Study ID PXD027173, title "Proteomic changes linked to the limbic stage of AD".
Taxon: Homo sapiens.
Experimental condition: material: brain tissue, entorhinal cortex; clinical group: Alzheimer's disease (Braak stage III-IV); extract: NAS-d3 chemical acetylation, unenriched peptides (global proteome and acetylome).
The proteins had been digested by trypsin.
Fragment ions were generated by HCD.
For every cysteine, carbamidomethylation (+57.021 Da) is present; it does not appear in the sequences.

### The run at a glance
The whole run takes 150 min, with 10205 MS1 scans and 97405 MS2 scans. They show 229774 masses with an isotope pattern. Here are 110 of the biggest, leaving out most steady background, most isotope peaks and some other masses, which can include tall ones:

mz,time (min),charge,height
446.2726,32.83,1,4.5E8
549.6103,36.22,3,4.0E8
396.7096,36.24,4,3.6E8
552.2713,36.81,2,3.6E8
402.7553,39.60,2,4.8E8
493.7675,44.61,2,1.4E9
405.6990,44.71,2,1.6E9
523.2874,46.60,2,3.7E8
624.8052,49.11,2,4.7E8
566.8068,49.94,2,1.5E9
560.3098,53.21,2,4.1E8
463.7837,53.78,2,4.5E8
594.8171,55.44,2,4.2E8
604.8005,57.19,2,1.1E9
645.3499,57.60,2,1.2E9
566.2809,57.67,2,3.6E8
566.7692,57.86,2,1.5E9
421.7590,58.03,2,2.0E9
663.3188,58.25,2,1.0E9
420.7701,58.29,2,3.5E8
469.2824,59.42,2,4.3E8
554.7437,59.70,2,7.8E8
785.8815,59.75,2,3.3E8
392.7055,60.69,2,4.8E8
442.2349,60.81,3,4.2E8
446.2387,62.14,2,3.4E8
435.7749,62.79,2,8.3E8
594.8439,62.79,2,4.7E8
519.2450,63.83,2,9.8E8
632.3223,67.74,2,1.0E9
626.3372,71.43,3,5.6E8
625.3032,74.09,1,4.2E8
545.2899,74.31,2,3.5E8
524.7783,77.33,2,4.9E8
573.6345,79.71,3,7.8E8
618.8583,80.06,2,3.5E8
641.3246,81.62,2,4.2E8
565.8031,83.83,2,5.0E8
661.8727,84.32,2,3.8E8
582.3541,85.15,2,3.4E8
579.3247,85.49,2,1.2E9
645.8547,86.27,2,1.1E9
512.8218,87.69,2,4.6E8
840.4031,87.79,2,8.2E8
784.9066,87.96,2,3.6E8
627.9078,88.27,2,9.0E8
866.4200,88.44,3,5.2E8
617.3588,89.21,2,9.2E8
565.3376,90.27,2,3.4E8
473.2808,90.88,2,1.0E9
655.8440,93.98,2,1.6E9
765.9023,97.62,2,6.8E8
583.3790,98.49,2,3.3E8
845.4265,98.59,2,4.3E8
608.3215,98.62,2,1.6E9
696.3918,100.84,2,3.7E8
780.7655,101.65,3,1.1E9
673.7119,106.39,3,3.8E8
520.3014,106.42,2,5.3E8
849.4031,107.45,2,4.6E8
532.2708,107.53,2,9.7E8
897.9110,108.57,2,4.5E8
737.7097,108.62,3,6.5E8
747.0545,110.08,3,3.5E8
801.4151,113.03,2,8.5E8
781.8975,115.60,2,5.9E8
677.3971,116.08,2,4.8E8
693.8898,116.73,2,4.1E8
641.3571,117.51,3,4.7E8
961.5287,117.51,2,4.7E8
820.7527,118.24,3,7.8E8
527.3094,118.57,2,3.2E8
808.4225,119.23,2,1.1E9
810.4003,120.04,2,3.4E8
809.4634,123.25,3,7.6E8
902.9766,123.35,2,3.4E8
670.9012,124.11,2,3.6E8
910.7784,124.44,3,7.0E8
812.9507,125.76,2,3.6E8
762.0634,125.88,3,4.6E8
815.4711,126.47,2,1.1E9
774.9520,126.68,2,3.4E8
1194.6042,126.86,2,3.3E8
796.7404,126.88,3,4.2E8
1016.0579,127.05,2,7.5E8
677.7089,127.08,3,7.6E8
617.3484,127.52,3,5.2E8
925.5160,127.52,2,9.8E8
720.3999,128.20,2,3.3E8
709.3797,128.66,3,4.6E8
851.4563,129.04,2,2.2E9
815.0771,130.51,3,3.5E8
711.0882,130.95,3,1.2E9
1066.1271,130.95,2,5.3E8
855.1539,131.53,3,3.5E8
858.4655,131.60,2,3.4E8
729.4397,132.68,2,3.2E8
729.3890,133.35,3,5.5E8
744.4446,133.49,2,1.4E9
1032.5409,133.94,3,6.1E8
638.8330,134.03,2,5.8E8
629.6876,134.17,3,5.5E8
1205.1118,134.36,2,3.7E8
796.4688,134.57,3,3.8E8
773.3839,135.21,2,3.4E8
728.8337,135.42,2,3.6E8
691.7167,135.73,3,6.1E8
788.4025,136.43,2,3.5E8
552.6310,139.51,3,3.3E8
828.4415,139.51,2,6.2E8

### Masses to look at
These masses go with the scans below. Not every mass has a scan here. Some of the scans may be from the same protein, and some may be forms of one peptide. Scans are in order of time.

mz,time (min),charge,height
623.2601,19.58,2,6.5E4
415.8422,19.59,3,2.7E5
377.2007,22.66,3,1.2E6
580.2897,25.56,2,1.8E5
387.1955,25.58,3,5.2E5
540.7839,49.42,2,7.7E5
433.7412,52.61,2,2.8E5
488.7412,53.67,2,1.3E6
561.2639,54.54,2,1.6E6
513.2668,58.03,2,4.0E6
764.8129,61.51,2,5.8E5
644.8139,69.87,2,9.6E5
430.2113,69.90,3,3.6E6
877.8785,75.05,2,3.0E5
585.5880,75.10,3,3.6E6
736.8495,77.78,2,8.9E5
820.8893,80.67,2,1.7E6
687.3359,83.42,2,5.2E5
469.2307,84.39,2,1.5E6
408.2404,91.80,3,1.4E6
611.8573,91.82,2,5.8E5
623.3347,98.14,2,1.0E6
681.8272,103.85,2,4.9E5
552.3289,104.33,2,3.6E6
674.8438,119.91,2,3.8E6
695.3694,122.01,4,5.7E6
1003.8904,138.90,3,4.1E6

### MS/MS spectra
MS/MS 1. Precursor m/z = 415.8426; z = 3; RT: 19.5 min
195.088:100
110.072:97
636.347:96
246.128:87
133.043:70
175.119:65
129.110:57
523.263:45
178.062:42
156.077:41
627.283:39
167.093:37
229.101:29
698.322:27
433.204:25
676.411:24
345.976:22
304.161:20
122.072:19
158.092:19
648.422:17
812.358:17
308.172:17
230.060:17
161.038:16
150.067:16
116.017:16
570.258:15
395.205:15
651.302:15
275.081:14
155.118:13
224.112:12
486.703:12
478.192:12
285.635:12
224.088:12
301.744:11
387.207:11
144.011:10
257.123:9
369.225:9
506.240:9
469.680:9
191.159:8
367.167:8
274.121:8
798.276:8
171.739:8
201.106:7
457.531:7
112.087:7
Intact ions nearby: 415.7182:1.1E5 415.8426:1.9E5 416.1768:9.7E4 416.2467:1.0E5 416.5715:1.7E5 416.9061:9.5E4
Proposed peptides:
1) CLCNAGHEER - firm, 99%
Peak identities: 110.072 (H immonium), 112.087 (R-NH3 immonium), 133.043 (a1+), 158.092 (y1-NH3+), 175.119 (y1+), 246.128 (a2+), 274.121 (b2+), 285.635 (y4++), 304.161 (y2+), 433.204 (y3+), 478.192 (y8-NH3++), 486.703 (y8++), 570.258 (y4+), 627.283 (y5+), 698.322 (y6+), 812.358 (y7+)

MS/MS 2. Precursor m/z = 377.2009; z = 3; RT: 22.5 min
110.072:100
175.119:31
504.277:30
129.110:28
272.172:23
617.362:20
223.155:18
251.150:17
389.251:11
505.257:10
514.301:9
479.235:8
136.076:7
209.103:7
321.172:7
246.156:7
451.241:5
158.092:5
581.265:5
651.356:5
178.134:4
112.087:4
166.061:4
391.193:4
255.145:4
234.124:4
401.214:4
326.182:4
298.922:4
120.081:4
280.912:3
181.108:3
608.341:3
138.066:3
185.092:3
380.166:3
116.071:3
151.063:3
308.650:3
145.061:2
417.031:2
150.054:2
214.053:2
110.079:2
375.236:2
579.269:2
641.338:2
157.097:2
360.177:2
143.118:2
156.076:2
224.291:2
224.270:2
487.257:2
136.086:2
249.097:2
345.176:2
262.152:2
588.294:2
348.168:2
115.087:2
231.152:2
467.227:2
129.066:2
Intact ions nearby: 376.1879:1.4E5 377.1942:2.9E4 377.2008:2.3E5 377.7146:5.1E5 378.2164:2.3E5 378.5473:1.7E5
Proposed peptides:
1) HAGGGVHIEPR - firm, 99%
Peak identities: 110.072 (H immonium), 112.087 (R-NH3 immonium), 129.066 (int AG), 157.097 (int GV), 158.092 (y1-NH3+), 175.119 (y1+), 181.108 (a2+), 209.103 (b2+), 223.155 (int HI-CO), 251.150 (int HI), 255.145 (y2-NH3+), 272.172 (y2+), 308.650 (b7++), 326.182 (y5++), 380.166 (b5+), 401.214 (y3+), 451.241 (a6+), 479.235 (b6+), 514.301 (y4+), 651.356 (y5+)

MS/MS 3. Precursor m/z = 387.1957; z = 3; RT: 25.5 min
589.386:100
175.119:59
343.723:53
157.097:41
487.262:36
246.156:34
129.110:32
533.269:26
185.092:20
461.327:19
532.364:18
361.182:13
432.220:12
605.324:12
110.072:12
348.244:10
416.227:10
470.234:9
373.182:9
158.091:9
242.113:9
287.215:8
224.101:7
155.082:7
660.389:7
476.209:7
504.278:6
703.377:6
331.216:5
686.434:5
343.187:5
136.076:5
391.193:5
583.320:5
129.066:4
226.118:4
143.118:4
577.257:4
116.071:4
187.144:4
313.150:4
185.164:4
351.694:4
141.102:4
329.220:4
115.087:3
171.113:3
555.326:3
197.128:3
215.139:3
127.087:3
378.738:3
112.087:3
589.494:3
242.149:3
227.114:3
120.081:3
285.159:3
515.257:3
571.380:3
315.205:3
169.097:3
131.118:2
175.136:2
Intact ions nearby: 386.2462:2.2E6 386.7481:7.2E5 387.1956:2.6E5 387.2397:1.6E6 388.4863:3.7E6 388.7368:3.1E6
Proposed peptides:
1) SREPLTDADR - firm, 99%
Peak identities: 112.087 (R-NH3 immonium), 158.091 (y1-NH3+), 175.119 (y1+), 227.114 (b2-NH3+), 361.182 (y3+), 373.182 (b3+), 391.193 (b7-H2O++), 470.234 (b4+), 476.209 (y4+), 555.326 (a5+), 577.257 (y5+), 583.320 (b5+)

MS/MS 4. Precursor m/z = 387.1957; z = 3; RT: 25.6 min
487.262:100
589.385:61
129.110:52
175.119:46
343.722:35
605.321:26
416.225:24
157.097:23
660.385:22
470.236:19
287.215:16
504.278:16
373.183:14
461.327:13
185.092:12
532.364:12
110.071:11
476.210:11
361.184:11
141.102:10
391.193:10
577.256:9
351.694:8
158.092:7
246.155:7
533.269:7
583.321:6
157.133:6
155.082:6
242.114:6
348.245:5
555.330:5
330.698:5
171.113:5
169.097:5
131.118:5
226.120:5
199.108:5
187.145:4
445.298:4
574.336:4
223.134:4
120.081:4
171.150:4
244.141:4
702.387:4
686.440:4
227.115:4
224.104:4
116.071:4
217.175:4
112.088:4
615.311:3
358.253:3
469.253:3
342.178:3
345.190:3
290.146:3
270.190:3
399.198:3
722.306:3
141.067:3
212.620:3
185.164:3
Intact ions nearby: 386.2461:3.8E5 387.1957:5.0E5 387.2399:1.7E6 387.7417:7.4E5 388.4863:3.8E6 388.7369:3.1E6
The same precursor as scan 3 and at about the same time. Shared peaks include scan 3's b3+, b4+, b5+, y1+, y3+, y4+ and y5+.
Proposed peptides:
1) SREPLTDADR - firm, 99%
Peak identities: 112.088 (R-NH3 immonium), 158.092 (y1-NH3+), 175.119 (y1+), 227.115 (b2-NH3+), 244.141 (b2+), 290.146 (y2+), 345.190 (a3+), 361.184 (y3+), 373.183 (b3+), 391.193 (b7-H2O++), 470.236 (b4+), 476.210 (y4+), 577.256 (y5+), 583.321 (b5+)

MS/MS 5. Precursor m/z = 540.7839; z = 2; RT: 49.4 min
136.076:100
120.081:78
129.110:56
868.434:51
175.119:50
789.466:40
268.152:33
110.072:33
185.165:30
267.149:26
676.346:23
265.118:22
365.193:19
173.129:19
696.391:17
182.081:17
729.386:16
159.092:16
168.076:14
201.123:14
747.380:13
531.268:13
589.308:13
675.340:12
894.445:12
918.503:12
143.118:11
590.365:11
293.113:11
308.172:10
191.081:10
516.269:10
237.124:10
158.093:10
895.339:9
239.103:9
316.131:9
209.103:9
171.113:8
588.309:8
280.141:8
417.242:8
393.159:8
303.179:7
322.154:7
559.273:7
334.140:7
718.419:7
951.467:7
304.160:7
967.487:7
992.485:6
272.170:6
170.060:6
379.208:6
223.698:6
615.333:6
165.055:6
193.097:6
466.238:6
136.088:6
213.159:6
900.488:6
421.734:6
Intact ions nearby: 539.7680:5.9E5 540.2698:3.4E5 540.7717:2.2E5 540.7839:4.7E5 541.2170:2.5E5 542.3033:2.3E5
Proposed peptides:
1) AVHAHVNLGY - good, 95%
Peak identities: 110.072 (H immonium), 136.076 (Y immonium), 143.118 (a2+), 171.113 (b2+), 182.081 (y1+), 239.103 (y2+), 308.172 (b3+), 365.193 (b7++), 379.208 (b4+), 421.734 (b8++), 516.269 (b5+), 615.333 (b6+), 992.485 (y9-NH3+)

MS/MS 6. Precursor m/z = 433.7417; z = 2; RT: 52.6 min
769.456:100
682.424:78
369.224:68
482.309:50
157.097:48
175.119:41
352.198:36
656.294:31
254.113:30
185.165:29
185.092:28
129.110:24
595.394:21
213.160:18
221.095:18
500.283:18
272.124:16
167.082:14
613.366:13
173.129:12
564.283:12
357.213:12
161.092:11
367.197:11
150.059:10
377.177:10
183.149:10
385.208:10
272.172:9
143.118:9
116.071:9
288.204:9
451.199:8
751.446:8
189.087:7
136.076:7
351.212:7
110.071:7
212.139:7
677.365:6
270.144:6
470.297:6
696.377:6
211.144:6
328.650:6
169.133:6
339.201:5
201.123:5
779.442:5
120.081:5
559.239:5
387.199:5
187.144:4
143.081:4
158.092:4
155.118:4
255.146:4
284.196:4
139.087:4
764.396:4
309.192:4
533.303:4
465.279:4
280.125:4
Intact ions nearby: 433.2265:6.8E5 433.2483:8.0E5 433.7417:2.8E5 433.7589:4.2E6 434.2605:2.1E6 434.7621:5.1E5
Proposed peptides:
1) LGLS[Phospho]IVGK - speculative, 25%
2) SYEAKLR - speculative, 10%
The fragments do not clearly separate these candidates.
Peak identities, taking the likeliest candidate: 143.118 (a2+), 284.196 (b3+), 451.199 (b4+), 564.283 (b5+), 696.377 (y6+)

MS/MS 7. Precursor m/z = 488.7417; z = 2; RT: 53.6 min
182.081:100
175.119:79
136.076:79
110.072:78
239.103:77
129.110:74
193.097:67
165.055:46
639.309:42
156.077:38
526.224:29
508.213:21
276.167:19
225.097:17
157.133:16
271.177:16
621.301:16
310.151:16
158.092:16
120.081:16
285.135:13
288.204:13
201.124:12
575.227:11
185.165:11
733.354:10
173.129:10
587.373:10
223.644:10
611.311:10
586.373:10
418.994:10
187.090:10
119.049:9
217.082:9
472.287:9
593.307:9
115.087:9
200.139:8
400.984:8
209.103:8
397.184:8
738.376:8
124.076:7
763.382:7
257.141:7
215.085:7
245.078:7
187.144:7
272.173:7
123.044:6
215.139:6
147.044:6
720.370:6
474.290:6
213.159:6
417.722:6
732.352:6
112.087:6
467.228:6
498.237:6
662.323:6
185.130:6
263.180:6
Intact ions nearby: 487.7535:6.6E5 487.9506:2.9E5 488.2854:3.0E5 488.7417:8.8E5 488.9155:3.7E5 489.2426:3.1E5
Proposed peptides:
1) TAHSELVGY - firm, 99%
Peak identities: 110.072 (H immonium), 136.076 (Y immonium), 182.081 (y1+), 239.103 (y2+), 310.151 (b3+), 397.184 (b4+), 467.228 (int HSEL), 508.213 (b5-H2O+), 526.224 (b5+), 611.311 (a6+), 621.301 (b6-H2O+), 639.309 (b6+), 720.370 (b7-H2O+), 738.376 (b7+)

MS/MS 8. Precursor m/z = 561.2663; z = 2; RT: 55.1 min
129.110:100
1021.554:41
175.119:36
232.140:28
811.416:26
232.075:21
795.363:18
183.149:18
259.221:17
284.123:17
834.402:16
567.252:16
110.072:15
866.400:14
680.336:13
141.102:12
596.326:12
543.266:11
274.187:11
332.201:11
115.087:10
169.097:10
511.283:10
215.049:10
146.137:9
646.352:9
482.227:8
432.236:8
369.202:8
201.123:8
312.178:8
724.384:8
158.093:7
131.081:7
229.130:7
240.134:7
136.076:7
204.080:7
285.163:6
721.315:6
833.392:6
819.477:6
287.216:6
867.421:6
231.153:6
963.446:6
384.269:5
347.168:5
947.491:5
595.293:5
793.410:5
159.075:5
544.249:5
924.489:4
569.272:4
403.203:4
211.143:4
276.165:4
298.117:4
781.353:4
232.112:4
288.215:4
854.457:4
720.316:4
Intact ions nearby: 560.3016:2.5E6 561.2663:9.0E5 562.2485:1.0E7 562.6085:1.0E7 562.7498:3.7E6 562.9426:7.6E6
Proposed peptides:
1) SAPADLGYDGR - firm, 99%
Peak identities: 131.081 (a2+), 136.076 (Y immonium), 158.093 (y1-NH3+), 159.075 (b2+), 175.119 (y1+), 232.140 (y2+), 240.134 (int APA), 284.123 (int PAD), 347.168 (y3+), 482.227 (y9++), 567.252 (y5+), 680.336 (y6+), 795.363 (y7+), 866.400 (y8+), 963.446 (y9+)

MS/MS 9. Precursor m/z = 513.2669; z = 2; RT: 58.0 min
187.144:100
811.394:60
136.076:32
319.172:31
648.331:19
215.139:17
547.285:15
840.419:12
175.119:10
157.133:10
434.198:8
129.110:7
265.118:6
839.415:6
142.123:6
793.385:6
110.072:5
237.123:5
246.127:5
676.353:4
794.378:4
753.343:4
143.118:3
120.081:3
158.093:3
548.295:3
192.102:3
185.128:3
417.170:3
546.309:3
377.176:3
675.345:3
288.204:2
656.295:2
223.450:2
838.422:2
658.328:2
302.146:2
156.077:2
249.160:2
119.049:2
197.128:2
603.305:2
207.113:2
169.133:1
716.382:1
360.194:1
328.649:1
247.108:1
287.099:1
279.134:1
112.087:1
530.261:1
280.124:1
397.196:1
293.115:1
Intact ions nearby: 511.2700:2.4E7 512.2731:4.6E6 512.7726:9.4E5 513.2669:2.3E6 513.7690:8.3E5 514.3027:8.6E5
Proposed peptides:
1) TIYTIDGSR - firm, 99%
Peak identities: 112.087 (R-NH3 immonium), 136.076 (Y immonium), 158.093 (y1-NH3+), 175.119 (y1+), 187.144 (a2+), 197.128 (b2-H2O+), 215.139 (b2+), 237.123 (int YT-CO), 247.108 (int YT-H2O), 265.118 (int YT), 302.146 (y3-NH3+), 319.172 (y3+), 360.194 (b3-H2O+), 397.196 (y7-H2O++), 417.170 (y4-NH3+), 434.198 (y4+), 530.261 (y5-NH3+), 547.285 (y5+), 648.331 (y6+), 793.385 (y7-H2O+), 811.394 (y7+)

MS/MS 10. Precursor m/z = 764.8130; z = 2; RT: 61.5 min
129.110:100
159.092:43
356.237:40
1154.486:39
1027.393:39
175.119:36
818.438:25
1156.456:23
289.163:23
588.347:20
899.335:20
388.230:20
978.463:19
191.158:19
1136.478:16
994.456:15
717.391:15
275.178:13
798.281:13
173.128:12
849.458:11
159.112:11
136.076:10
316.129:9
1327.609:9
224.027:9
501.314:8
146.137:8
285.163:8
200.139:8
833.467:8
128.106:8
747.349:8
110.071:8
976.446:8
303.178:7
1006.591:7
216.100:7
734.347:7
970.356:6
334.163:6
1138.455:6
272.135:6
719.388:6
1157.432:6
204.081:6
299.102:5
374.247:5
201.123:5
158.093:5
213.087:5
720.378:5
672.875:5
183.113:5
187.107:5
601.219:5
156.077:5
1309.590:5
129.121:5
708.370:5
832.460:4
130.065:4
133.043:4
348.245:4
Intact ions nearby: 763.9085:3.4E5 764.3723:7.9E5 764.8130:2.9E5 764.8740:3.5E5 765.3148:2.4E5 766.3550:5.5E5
Proposed peptides:
1) SVWEGATSCTCDR - firm, 99%
Peak identities: 133.043 (C(cam) immonium), 158.093 (y1-NH3+), 159.092 (W immonium), 159.112 (a2+), 175.119 (y1+), 187.107 (b2+), 272.135 (y2-H2O+), 798.281 (y6+), 899.335 (y7+), 970.356 (y8+), 1027.393 (y9+)

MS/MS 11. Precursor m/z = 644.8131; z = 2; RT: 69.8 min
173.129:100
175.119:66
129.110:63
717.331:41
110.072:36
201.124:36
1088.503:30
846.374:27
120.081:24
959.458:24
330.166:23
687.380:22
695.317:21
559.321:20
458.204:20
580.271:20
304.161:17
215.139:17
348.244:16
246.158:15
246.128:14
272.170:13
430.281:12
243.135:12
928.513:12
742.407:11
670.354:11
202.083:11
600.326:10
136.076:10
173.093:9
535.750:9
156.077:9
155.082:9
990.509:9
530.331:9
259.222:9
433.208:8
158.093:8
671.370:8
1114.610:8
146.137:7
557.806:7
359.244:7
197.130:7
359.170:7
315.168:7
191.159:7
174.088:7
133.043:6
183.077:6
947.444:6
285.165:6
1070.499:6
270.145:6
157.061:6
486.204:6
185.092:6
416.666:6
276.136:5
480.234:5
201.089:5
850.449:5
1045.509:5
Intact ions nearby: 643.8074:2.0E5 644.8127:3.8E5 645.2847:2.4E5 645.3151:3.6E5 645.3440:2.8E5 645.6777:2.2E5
Proposed peptides:
1) SIELEHFEER - firm, 99%
Peak identities: 110.072 (H immonium), 120.081 (F immonium), 158.093 (y1-NH3+), 173.129 (a2+), 175.119 (y1+), 201.124 (b2+), 215.139 (int IE-CO), 243.135 (int IE), 304.161 (y2+), 330.166 (b3+), 359.170 (y5++), 433.208 (y3+), 480.234 (y7++), 535.750 (y8-H2O++), 580.271 (y4+), 717.331 (y5+), 846.374 (y6+), 959.458 (y7+), 1070.499 (y8-H2O+), 1088.503 (y8+)

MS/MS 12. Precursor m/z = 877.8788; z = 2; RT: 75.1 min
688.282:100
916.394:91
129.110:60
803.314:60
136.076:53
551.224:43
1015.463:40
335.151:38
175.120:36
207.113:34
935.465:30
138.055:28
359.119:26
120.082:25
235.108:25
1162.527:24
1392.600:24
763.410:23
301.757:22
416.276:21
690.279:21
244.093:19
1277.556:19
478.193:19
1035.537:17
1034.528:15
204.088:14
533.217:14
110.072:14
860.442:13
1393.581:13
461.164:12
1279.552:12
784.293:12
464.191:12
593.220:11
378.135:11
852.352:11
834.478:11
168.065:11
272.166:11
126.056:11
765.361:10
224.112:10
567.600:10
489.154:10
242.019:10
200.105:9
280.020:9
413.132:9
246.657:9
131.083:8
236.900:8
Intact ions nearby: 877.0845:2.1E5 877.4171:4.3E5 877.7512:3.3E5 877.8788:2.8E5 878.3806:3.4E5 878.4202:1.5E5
Proposed peptides:
1) YAQDDFVLDHSECR - firm, 99%
Peak identities: 110.072 (H immonium), 120.082 (F immonium), 136.076 (Y immonium), 175.120 (y1+), 200.105 (int AQ), 207.113 (a2+), 235.108 (b2+), 244.093 (int QD), 335.151 (y2+), 359.119 (int QDD), 461.164 (b4-NH3+), 464.191 (y3+), 478.193 (b4+), 533.217 (y4-H2O+), 551.224 (y4+), 593.220 (b5+), 688.282 (y5+), 803.314 (y6+), 916.394 (y7+), 1015.463 (y8+), 1162.527 (y9+), 1277.556 (y10+)

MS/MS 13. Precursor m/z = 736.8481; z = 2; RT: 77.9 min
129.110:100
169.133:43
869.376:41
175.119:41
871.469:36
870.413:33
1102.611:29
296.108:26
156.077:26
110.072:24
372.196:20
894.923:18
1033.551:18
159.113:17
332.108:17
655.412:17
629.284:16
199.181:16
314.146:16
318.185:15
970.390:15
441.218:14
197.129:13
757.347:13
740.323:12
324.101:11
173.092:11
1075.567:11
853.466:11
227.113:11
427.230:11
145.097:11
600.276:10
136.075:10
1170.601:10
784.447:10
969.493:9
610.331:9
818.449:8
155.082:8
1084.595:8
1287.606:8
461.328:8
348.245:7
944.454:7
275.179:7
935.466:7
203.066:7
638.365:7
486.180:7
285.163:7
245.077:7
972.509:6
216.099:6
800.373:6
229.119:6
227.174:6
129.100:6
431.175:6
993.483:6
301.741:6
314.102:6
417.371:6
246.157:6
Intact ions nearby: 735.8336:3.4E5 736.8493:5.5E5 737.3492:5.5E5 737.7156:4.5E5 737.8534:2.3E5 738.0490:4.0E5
Proposed peptides:
1) ATSDEVLQSDLSAH - firm, 99%
Peak identities: 110.072 (H immonium), 145.097 (a2+), 155.082 (b2-H2O+), 156.077 (y1+), 173.092 (b2+), 227.113 (y2+), 314.146 (y3+), 427.230 (y4+), 486.180 (b5-H2O+), 629.284 (y6+), 740.323 (y7-NH3+), 757.347 (y7+), 969.493 (y9+)

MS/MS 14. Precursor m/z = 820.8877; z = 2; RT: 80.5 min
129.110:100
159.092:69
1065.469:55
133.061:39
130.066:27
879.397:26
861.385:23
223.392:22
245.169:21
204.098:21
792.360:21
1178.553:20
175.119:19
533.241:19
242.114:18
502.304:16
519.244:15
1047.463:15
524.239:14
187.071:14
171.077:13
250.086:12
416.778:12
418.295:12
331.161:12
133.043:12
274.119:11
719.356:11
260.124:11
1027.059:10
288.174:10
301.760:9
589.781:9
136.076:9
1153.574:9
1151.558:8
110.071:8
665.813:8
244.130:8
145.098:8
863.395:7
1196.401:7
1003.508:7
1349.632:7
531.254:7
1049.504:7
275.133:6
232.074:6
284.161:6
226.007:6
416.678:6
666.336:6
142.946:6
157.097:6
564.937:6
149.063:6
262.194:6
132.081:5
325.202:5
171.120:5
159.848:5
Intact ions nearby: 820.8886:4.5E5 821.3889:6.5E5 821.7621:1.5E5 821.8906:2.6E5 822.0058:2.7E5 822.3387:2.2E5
Proposed peptides:
1) VGSHPEGGASWLSTAAN - firm, 99%
Peak identities: 110.071 (H immonium), 133.061 (y1+), 157.097 (b2+), 159.092 (W immonium), 187.071 (y2-NH3+), 204.098 (y2+), 242.114 (int STA-H2O), 244.130 (b3+), 260.124 (int STA), 274.119 (int SW), 275.133 (y3+), 331.161 (int STAA), 524.239 (b11-H2O++), 533.241 (b11++), 589.781 (b12++), 792.360 (b9+), 861.385 (b10-H2O+), 879.397 (b10+), 1047.463 (b11-H2O+), 1065.469 (b11+), 1178.553 (b12+)

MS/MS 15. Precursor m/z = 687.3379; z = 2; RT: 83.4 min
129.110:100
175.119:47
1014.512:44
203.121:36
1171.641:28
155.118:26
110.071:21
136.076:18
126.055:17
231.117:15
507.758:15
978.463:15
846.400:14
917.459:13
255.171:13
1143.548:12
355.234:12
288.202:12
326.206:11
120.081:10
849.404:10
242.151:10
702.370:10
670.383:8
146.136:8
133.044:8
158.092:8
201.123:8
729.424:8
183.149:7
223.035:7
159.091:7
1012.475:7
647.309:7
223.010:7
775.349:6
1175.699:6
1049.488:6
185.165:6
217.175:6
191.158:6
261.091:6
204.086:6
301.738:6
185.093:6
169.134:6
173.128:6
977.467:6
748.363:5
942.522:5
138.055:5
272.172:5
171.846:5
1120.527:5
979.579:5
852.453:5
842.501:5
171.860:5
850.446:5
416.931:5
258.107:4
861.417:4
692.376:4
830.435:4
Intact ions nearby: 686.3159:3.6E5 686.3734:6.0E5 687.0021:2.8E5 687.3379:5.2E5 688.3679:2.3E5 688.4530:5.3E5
Proposed peptides:
1) VMEPSQNNWLR - firm, 99%
Peak identities: 158.092 (y1-NH3+), 159.091 (W immonium), 175.119 (y1+), 203.121 (a2+), 231.117 (b2+), 288.202 (y2+), 507.758 (y8++), 702.370 (y5+), 830.435 (y6+), 917.459 (y7+), 1014.512 (y8+), 1143.548 (y9+)

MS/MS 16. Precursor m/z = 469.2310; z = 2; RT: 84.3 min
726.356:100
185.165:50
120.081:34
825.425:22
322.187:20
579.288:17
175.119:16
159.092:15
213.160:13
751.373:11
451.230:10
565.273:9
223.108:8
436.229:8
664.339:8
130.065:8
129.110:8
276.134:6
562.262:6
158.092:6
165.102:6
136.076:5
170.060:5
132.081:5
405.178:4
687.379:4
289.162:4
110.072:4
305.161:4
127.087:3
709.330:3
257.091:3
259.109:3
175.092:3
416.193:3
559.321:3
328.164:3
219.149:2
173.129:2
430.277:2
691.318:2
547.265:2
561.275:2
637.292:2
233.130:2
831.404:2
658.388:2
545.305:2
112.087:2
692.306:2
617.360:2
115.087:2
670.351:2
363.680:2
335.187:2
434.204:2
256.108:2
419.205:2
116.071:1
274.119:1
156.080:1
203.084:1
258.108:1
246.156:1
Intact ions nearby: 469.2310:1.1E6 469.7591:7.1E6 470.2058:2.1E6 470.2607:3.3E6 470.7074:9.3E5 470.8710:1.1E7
Proposed peptides:
1) WSVEFGGR - firm, 99%
Peak identities: 112.087 (R-NH3 immonium), 120.081 (F immonium), 158.092 (y1-NH3+), 159.092 (W immonium), 175.119 (y1+), 256.108 (b2-H2O+), 274.119 (b2+), 289.162 (y3+), 419.205 (y4-NH3+), 436.229 (y4+), 547.265 (y5-H2O+), 565.273 (y5+), 664.339 (y6+), 751.373 (y7+)

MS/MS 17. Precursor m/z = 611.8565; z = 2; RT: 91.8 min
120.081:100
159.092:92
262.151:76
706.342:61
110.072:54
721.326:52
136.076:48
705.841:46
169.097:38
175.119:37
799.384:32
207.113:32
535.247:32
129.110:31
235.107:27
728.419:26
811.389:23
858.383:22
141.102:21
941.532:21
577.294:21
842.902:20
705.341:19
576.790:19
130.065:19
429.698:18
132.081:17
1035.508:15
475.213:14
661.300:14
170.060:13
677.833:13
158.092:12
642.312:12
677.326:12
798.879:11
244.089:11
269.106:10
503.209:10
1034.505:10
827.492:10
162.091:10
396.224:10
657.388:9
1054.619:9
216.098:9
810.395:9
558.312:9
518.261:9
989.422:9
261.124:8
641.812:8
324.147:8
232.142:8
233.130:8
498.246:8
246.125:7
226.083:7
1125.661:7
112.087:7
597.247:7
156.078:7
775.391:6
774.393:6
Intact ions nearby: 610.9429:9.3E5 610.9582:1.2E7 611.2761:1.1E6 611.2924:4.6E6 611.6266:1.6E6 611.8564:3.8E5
Proposed peptides:
1) PAINVAVHVFR - firm, 99%
Peak identities: 110.072 (H immonium), 112.087 (R-NH3 immonium), 120.081 (F immonium), 141.102 (a2+), 158.092 (y1-NH3+), 169.097 (b2+), 175.119 (y1+), 396.224 (b4+), 558.312 (y4+), 657.388 (y5+), 728.419 (y6+), 827.492 (y7+), 941.532 (y8+), 1054.619 (y9+), 1125.661 (y10+)

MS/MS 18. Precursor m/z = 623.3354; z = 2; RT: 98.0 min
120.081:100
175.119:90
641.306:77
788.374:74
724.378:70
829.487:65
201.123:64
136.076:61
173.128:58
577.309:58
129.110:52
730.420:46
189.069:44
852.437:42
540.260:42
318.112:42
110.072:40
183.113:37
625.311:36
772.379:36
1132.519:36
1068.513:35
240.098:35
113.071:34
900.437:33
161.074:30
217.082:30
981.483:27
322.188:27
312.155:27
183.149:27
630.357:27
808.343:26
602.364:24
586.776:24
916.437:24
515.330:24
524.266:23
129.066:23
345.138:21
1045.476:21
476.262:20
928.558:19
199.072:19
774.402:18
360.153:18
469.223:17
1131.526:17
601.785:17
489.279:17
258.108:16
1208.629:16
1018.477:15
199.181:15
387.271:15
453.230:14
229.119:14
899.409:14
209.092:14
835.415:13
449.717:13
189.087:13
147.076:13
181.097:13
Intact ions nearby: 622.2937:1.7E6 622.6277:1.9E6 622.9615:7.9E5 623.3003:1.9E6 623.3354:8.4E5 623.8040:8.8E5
Proposed peptides:
1) GMEVVQLNLSR - firm, 99%
Peak identities: 161.074 (a2+), 175.119 (y1+), 189.069 (b2+), 318.112 (b3+), 489.279 (y4+), 602.364 (y5+), 730.420 (y6+), 829.487 (y7+), 928.558 (y8+)

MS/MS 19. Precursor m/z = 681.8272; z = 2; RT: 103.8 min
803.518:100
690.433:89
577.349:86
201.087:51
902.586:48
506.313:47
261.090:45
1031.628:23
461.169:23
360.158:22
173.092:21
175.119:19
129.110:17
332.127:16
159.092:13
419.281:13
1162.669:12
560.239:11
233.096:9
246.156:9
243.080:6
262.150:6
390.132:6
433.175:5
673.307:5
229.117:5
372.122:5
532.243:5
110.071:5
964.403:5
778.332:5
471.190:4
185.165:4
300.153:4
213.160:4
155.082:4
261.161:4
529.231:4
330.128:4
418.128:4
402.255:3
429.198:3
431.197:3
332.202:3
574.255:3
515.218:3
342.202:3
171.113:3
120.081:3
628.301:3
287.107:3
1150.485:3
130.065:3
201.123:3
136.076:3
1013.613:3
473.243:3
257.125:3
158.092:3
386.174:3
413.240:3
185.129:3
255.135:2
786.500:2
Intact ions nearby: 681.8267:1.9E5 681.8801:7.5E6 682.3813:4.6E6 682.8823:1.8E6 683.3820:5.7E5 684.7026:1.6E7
Proposed peptides:
1) VLWWNESADSR - tentative, 45%
Peak identities: 158.092 (y1-NH3+), 159.092 (W immonium), 175.119 (y1+), 185.165 (a2+), 213.160 (b2+), 262.150 (y2+), 673.307 (parent-NH3++), 778.332 (y7+), 964.403 (y8+), 1150.485 (y9+)

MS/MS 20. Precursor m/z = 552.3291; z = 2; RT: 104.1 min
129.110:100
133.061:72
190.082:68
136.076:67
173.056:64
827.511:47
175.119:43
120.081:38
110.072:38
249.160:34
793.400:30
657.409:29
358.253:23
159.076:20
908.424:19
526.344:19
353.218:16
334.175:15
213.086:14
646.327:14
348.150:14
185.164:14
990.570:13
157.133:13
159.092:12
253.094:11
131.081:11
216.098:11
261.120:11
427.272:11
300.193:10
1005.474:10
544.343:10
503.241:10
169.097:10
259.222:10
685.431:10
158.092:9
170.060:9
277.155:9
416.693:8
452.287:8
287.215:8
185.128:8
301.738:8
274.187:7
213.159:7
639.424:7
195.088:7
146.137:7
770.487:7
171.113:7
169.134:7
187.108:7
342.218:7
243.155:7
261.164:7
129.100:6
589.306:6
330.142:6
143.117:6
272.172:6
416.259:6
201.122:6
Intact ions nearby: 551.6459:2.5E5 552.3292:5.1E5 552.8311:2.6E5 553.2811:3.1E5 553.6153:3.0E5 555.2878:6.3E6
Proposed peptides:
1) LYGILQLQR - good, 90%
Peak identities: 136.076 (Y immonium), 158.092 (y1-NH3+), 175.119 (y1+), 249.160 (a2+), 277.155 (b2+), 334.175 (b3+), 416.259 (y3+), 657.409 (y5+), 770.487 (y6+), 827.511 (y7+), 990.570 (y8+)

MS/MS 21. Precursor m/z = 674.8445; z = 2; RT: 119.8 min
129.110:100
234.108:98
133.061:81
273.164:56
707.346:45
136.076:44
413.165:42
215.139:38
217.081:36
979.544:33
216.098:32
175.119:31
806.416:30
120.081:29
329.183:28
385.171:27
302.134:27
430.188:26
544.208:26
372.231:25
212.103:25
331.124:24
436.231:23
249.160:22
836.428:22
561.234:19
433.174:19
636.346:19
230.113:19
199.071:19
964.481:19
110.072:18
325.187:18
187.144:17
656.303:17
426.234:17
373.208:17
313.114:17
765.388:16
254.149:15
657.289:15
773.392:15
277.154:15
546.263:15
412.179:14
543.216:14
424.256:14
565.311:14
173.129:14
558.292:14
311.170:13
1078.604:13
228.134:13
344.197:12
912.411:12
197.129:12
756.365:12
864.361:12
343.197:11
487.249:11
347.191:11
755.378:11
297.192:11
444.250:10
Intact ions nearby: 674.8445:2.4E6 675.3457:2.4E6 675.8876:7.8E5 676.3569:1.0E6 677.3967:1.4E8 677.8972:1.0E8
Proposed peptides:
1) QSDVMIVAGTLTN - firm, 99%
Peak identities: 133.061 (y1+), 199.071 (b2-NH3+), 212.103 (int AGT-H2O), 216.098 (b2+), 217.081 (y2-NH3+), 228.134 (int VAG), 230.113 (int AGT), 234.108 (y2+), 302.134 (int SDV), 313.114 (b3-H2O+), 329.183 (y3-H2O+), 331.124 (b3+), 343.197 (int AGTL), 344.197 (int VMI), 347.191 (y3+), 373.208 (int GTLT), 412.179 (b4-H2O+), 413.165 (b4-NH3+), 430.188 (b4+), 433.174 (int SDVM), 487.249 (y5-H2O+), 543.216 (b5-H2O+), 544.208 (b5-NH3+), 558.292 (y6-H2O+), 561.234 (b5+), 656.303 (b6-H2O+), 657.289 (b6-NH3+), 755.378 (b7-H2O+), 756.365 (b7-NH3+), 773.392 (b7+)

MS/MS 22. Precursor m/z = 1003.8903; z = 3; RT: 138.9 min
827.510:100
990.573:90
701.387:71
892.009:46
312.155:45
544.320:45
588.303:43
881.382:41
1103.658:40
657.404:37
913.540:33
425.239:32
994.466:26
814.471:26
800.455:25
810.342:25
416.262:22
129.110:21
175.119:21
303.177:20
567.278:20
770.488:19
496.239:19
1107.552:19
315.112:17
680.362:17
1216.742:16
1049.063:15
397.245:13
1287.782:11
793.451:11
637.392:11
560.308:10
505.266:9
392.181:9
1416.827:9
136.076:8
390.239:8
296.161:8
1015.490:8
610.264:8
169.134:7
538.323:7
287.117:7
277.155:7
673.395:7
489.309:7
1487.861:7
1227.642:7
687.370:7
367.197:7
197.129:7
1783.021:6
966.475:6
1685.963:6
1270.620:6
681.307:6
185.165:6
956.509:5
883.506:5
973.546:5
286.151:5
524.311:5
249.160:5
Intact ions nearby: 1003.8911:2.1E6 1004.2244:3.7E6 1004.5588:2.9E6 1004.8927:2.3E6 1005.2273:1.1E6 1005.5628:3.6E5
Compared with scan 20, the neutral mass is about 1906.01 Da heavier. Shared peaks include scan 20's y1+, y3+, y5+, y6+, y7+ and y8+.
Proposed peptides:
1) IVPVDIYIPGCPPTAEALLYGILQLQR - firm, 99%
Peak identities: 136.076 (Y immonium), 169.134 (int VP-CO), 175.119 (y1+), 185.165 (a2+), 197.129 (int VP), 249.160 (int IY-CO), 277.155 (int IY), 286.151 (y2-NH3+), 296.161 (int PPT), 303.177 (y2+), 312.155 (int PVD), 315.112 (int PGC), 367.197 (int PPTA), 390.239 (int IYI), 392.181 (int DIY), 416.262 (y3+), 425.239 (int PVDI), 496.239 (int PPTAE), 505.266 (int DIYI), 524.311 (b5+), 544.320 (y4+), 567.278 (int PPTAEA), 588.303 (int PVDIY), 610.264 (int PGCPPT), 637.392 (b6+), 657.404 (y5+), 701.387 (int PVDIYI), 770.488 (y6+), 800.455 (b7+), 827.510 (y7+), 892.009 (y16++), 913.540 (b8+), 973.546 (y8-NH3+), 990.573 (y8+), 1049.063 (y19++), 1103.658 (y9+), 1216.742 (y10+), 1227.642 (b11+), 1287.782 (y11+), 1416.827 (y12+), 1487.861 (y13+), 1685.963 (y15+), 1783.021 (y16+)

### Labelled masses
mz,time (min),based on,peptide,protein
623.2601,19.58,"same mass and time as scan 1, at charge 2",CLCNAGHEER,EPHA4
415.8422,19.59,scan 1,CLCNAGHEER,EPHA4
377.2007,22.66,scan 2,HAGGGVHIEPR,NDUFB2
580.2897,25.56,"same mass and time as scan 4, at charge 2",SREPLTDADR,ILDR2
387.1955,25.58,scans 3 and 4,SREPLTDADR,ILDR2
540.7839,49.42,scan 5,AVHAHVNLGY,NIPSNAP3A
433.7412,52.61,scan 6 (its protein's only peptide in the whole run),LGLS[Phospho]IVGK (only a guess),"MPDZ (or a close relative), if the peptide is right (rests on one peptide)"
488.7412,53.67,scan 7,TAHSELVGY,NIPSNAP3A
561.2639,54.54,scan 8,SAPADLGYDGR,PPM1E
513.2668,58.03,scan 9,TIYTIDGSR,DCLK2
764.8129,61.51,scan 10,SVWEGATSCTCDR,EPHA4
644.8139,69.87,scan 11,SIELEHFEER,DCLK2
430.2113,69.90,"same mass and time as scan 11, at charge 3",SIELEHFEER,DCLK2
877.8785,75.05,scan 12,YAQDDFVLDHSECR,DCLK2
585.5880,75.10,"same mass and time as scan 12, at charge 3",YAQDDFVLDHSECR,DCLK2
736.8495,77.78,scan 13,ATSDEVLQSDLSAH,PPM1E
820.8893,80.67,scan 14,VGSHPEGGASWLSTAAN,ARMC1
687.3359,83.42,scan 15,VMEPSQNNWLR,EPHA4
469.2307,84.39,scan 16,WSVEFGGR,NIPSNAP3A (or a close relative)
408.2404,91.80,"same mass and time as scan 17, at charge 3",PAINVAVHVFR,TTR
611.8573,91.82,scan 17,PAINVAVHVFR,TTR
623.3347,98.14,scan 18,GMEVVQLNLSR,ITPK1
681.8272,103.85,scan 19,VLWWNESADSR (only a guess),"NIPSNAP3A (or a close relative), if the peptide is right"
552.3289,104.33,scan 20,LYGILQLQR,NDUFS7
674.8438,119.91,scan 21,QSDVMIVAGTLTN,NDUFS7
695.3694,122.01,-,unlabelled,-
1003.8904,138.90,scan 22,IVPVDIYIPGCPPTAEALLYGILQLQR,NDUFS7

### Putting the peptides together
- Scans 1, 10 and 15: 3 peptides of Ephrin type-A receptor 4 (EPHA4, P54764). These scans cover residues 75-85, 260-269 and 299-311 of its 986 residues.
- Scans 5, 7 and 16: 3 peptides of Protein NipSnap homolog 3A (NIPSNAP3A, Q9UFN0). These scans cover residues 64-80 and 168-177 of its 247 residues. 1 of the peptides could also come from a close relative. Scan 19 may belong here too.
- Scans 8 and 13: 2 peptides of Protein phosphatase 1E (PPM1E, Q8WY54). These scans cover residues 168-181 and 535-545 of its 755 residues.
- Scans 9, 11 and 12: 3 peptides of Serine/threonine-protein kinase DCLK2 (DCLK2, Q8N568). These scans cover residues 6-15, 122-130 and 276-289 of its 766 residues.
- Scans 20, 21 and 22: 3 peptides of NADH dehydrogenase [ubiquinone] iron-sulfur protein 7, mitochondrial (NDUFS7, O75251). These scans cover residues 116-128 and 173-199 of its 213 residues.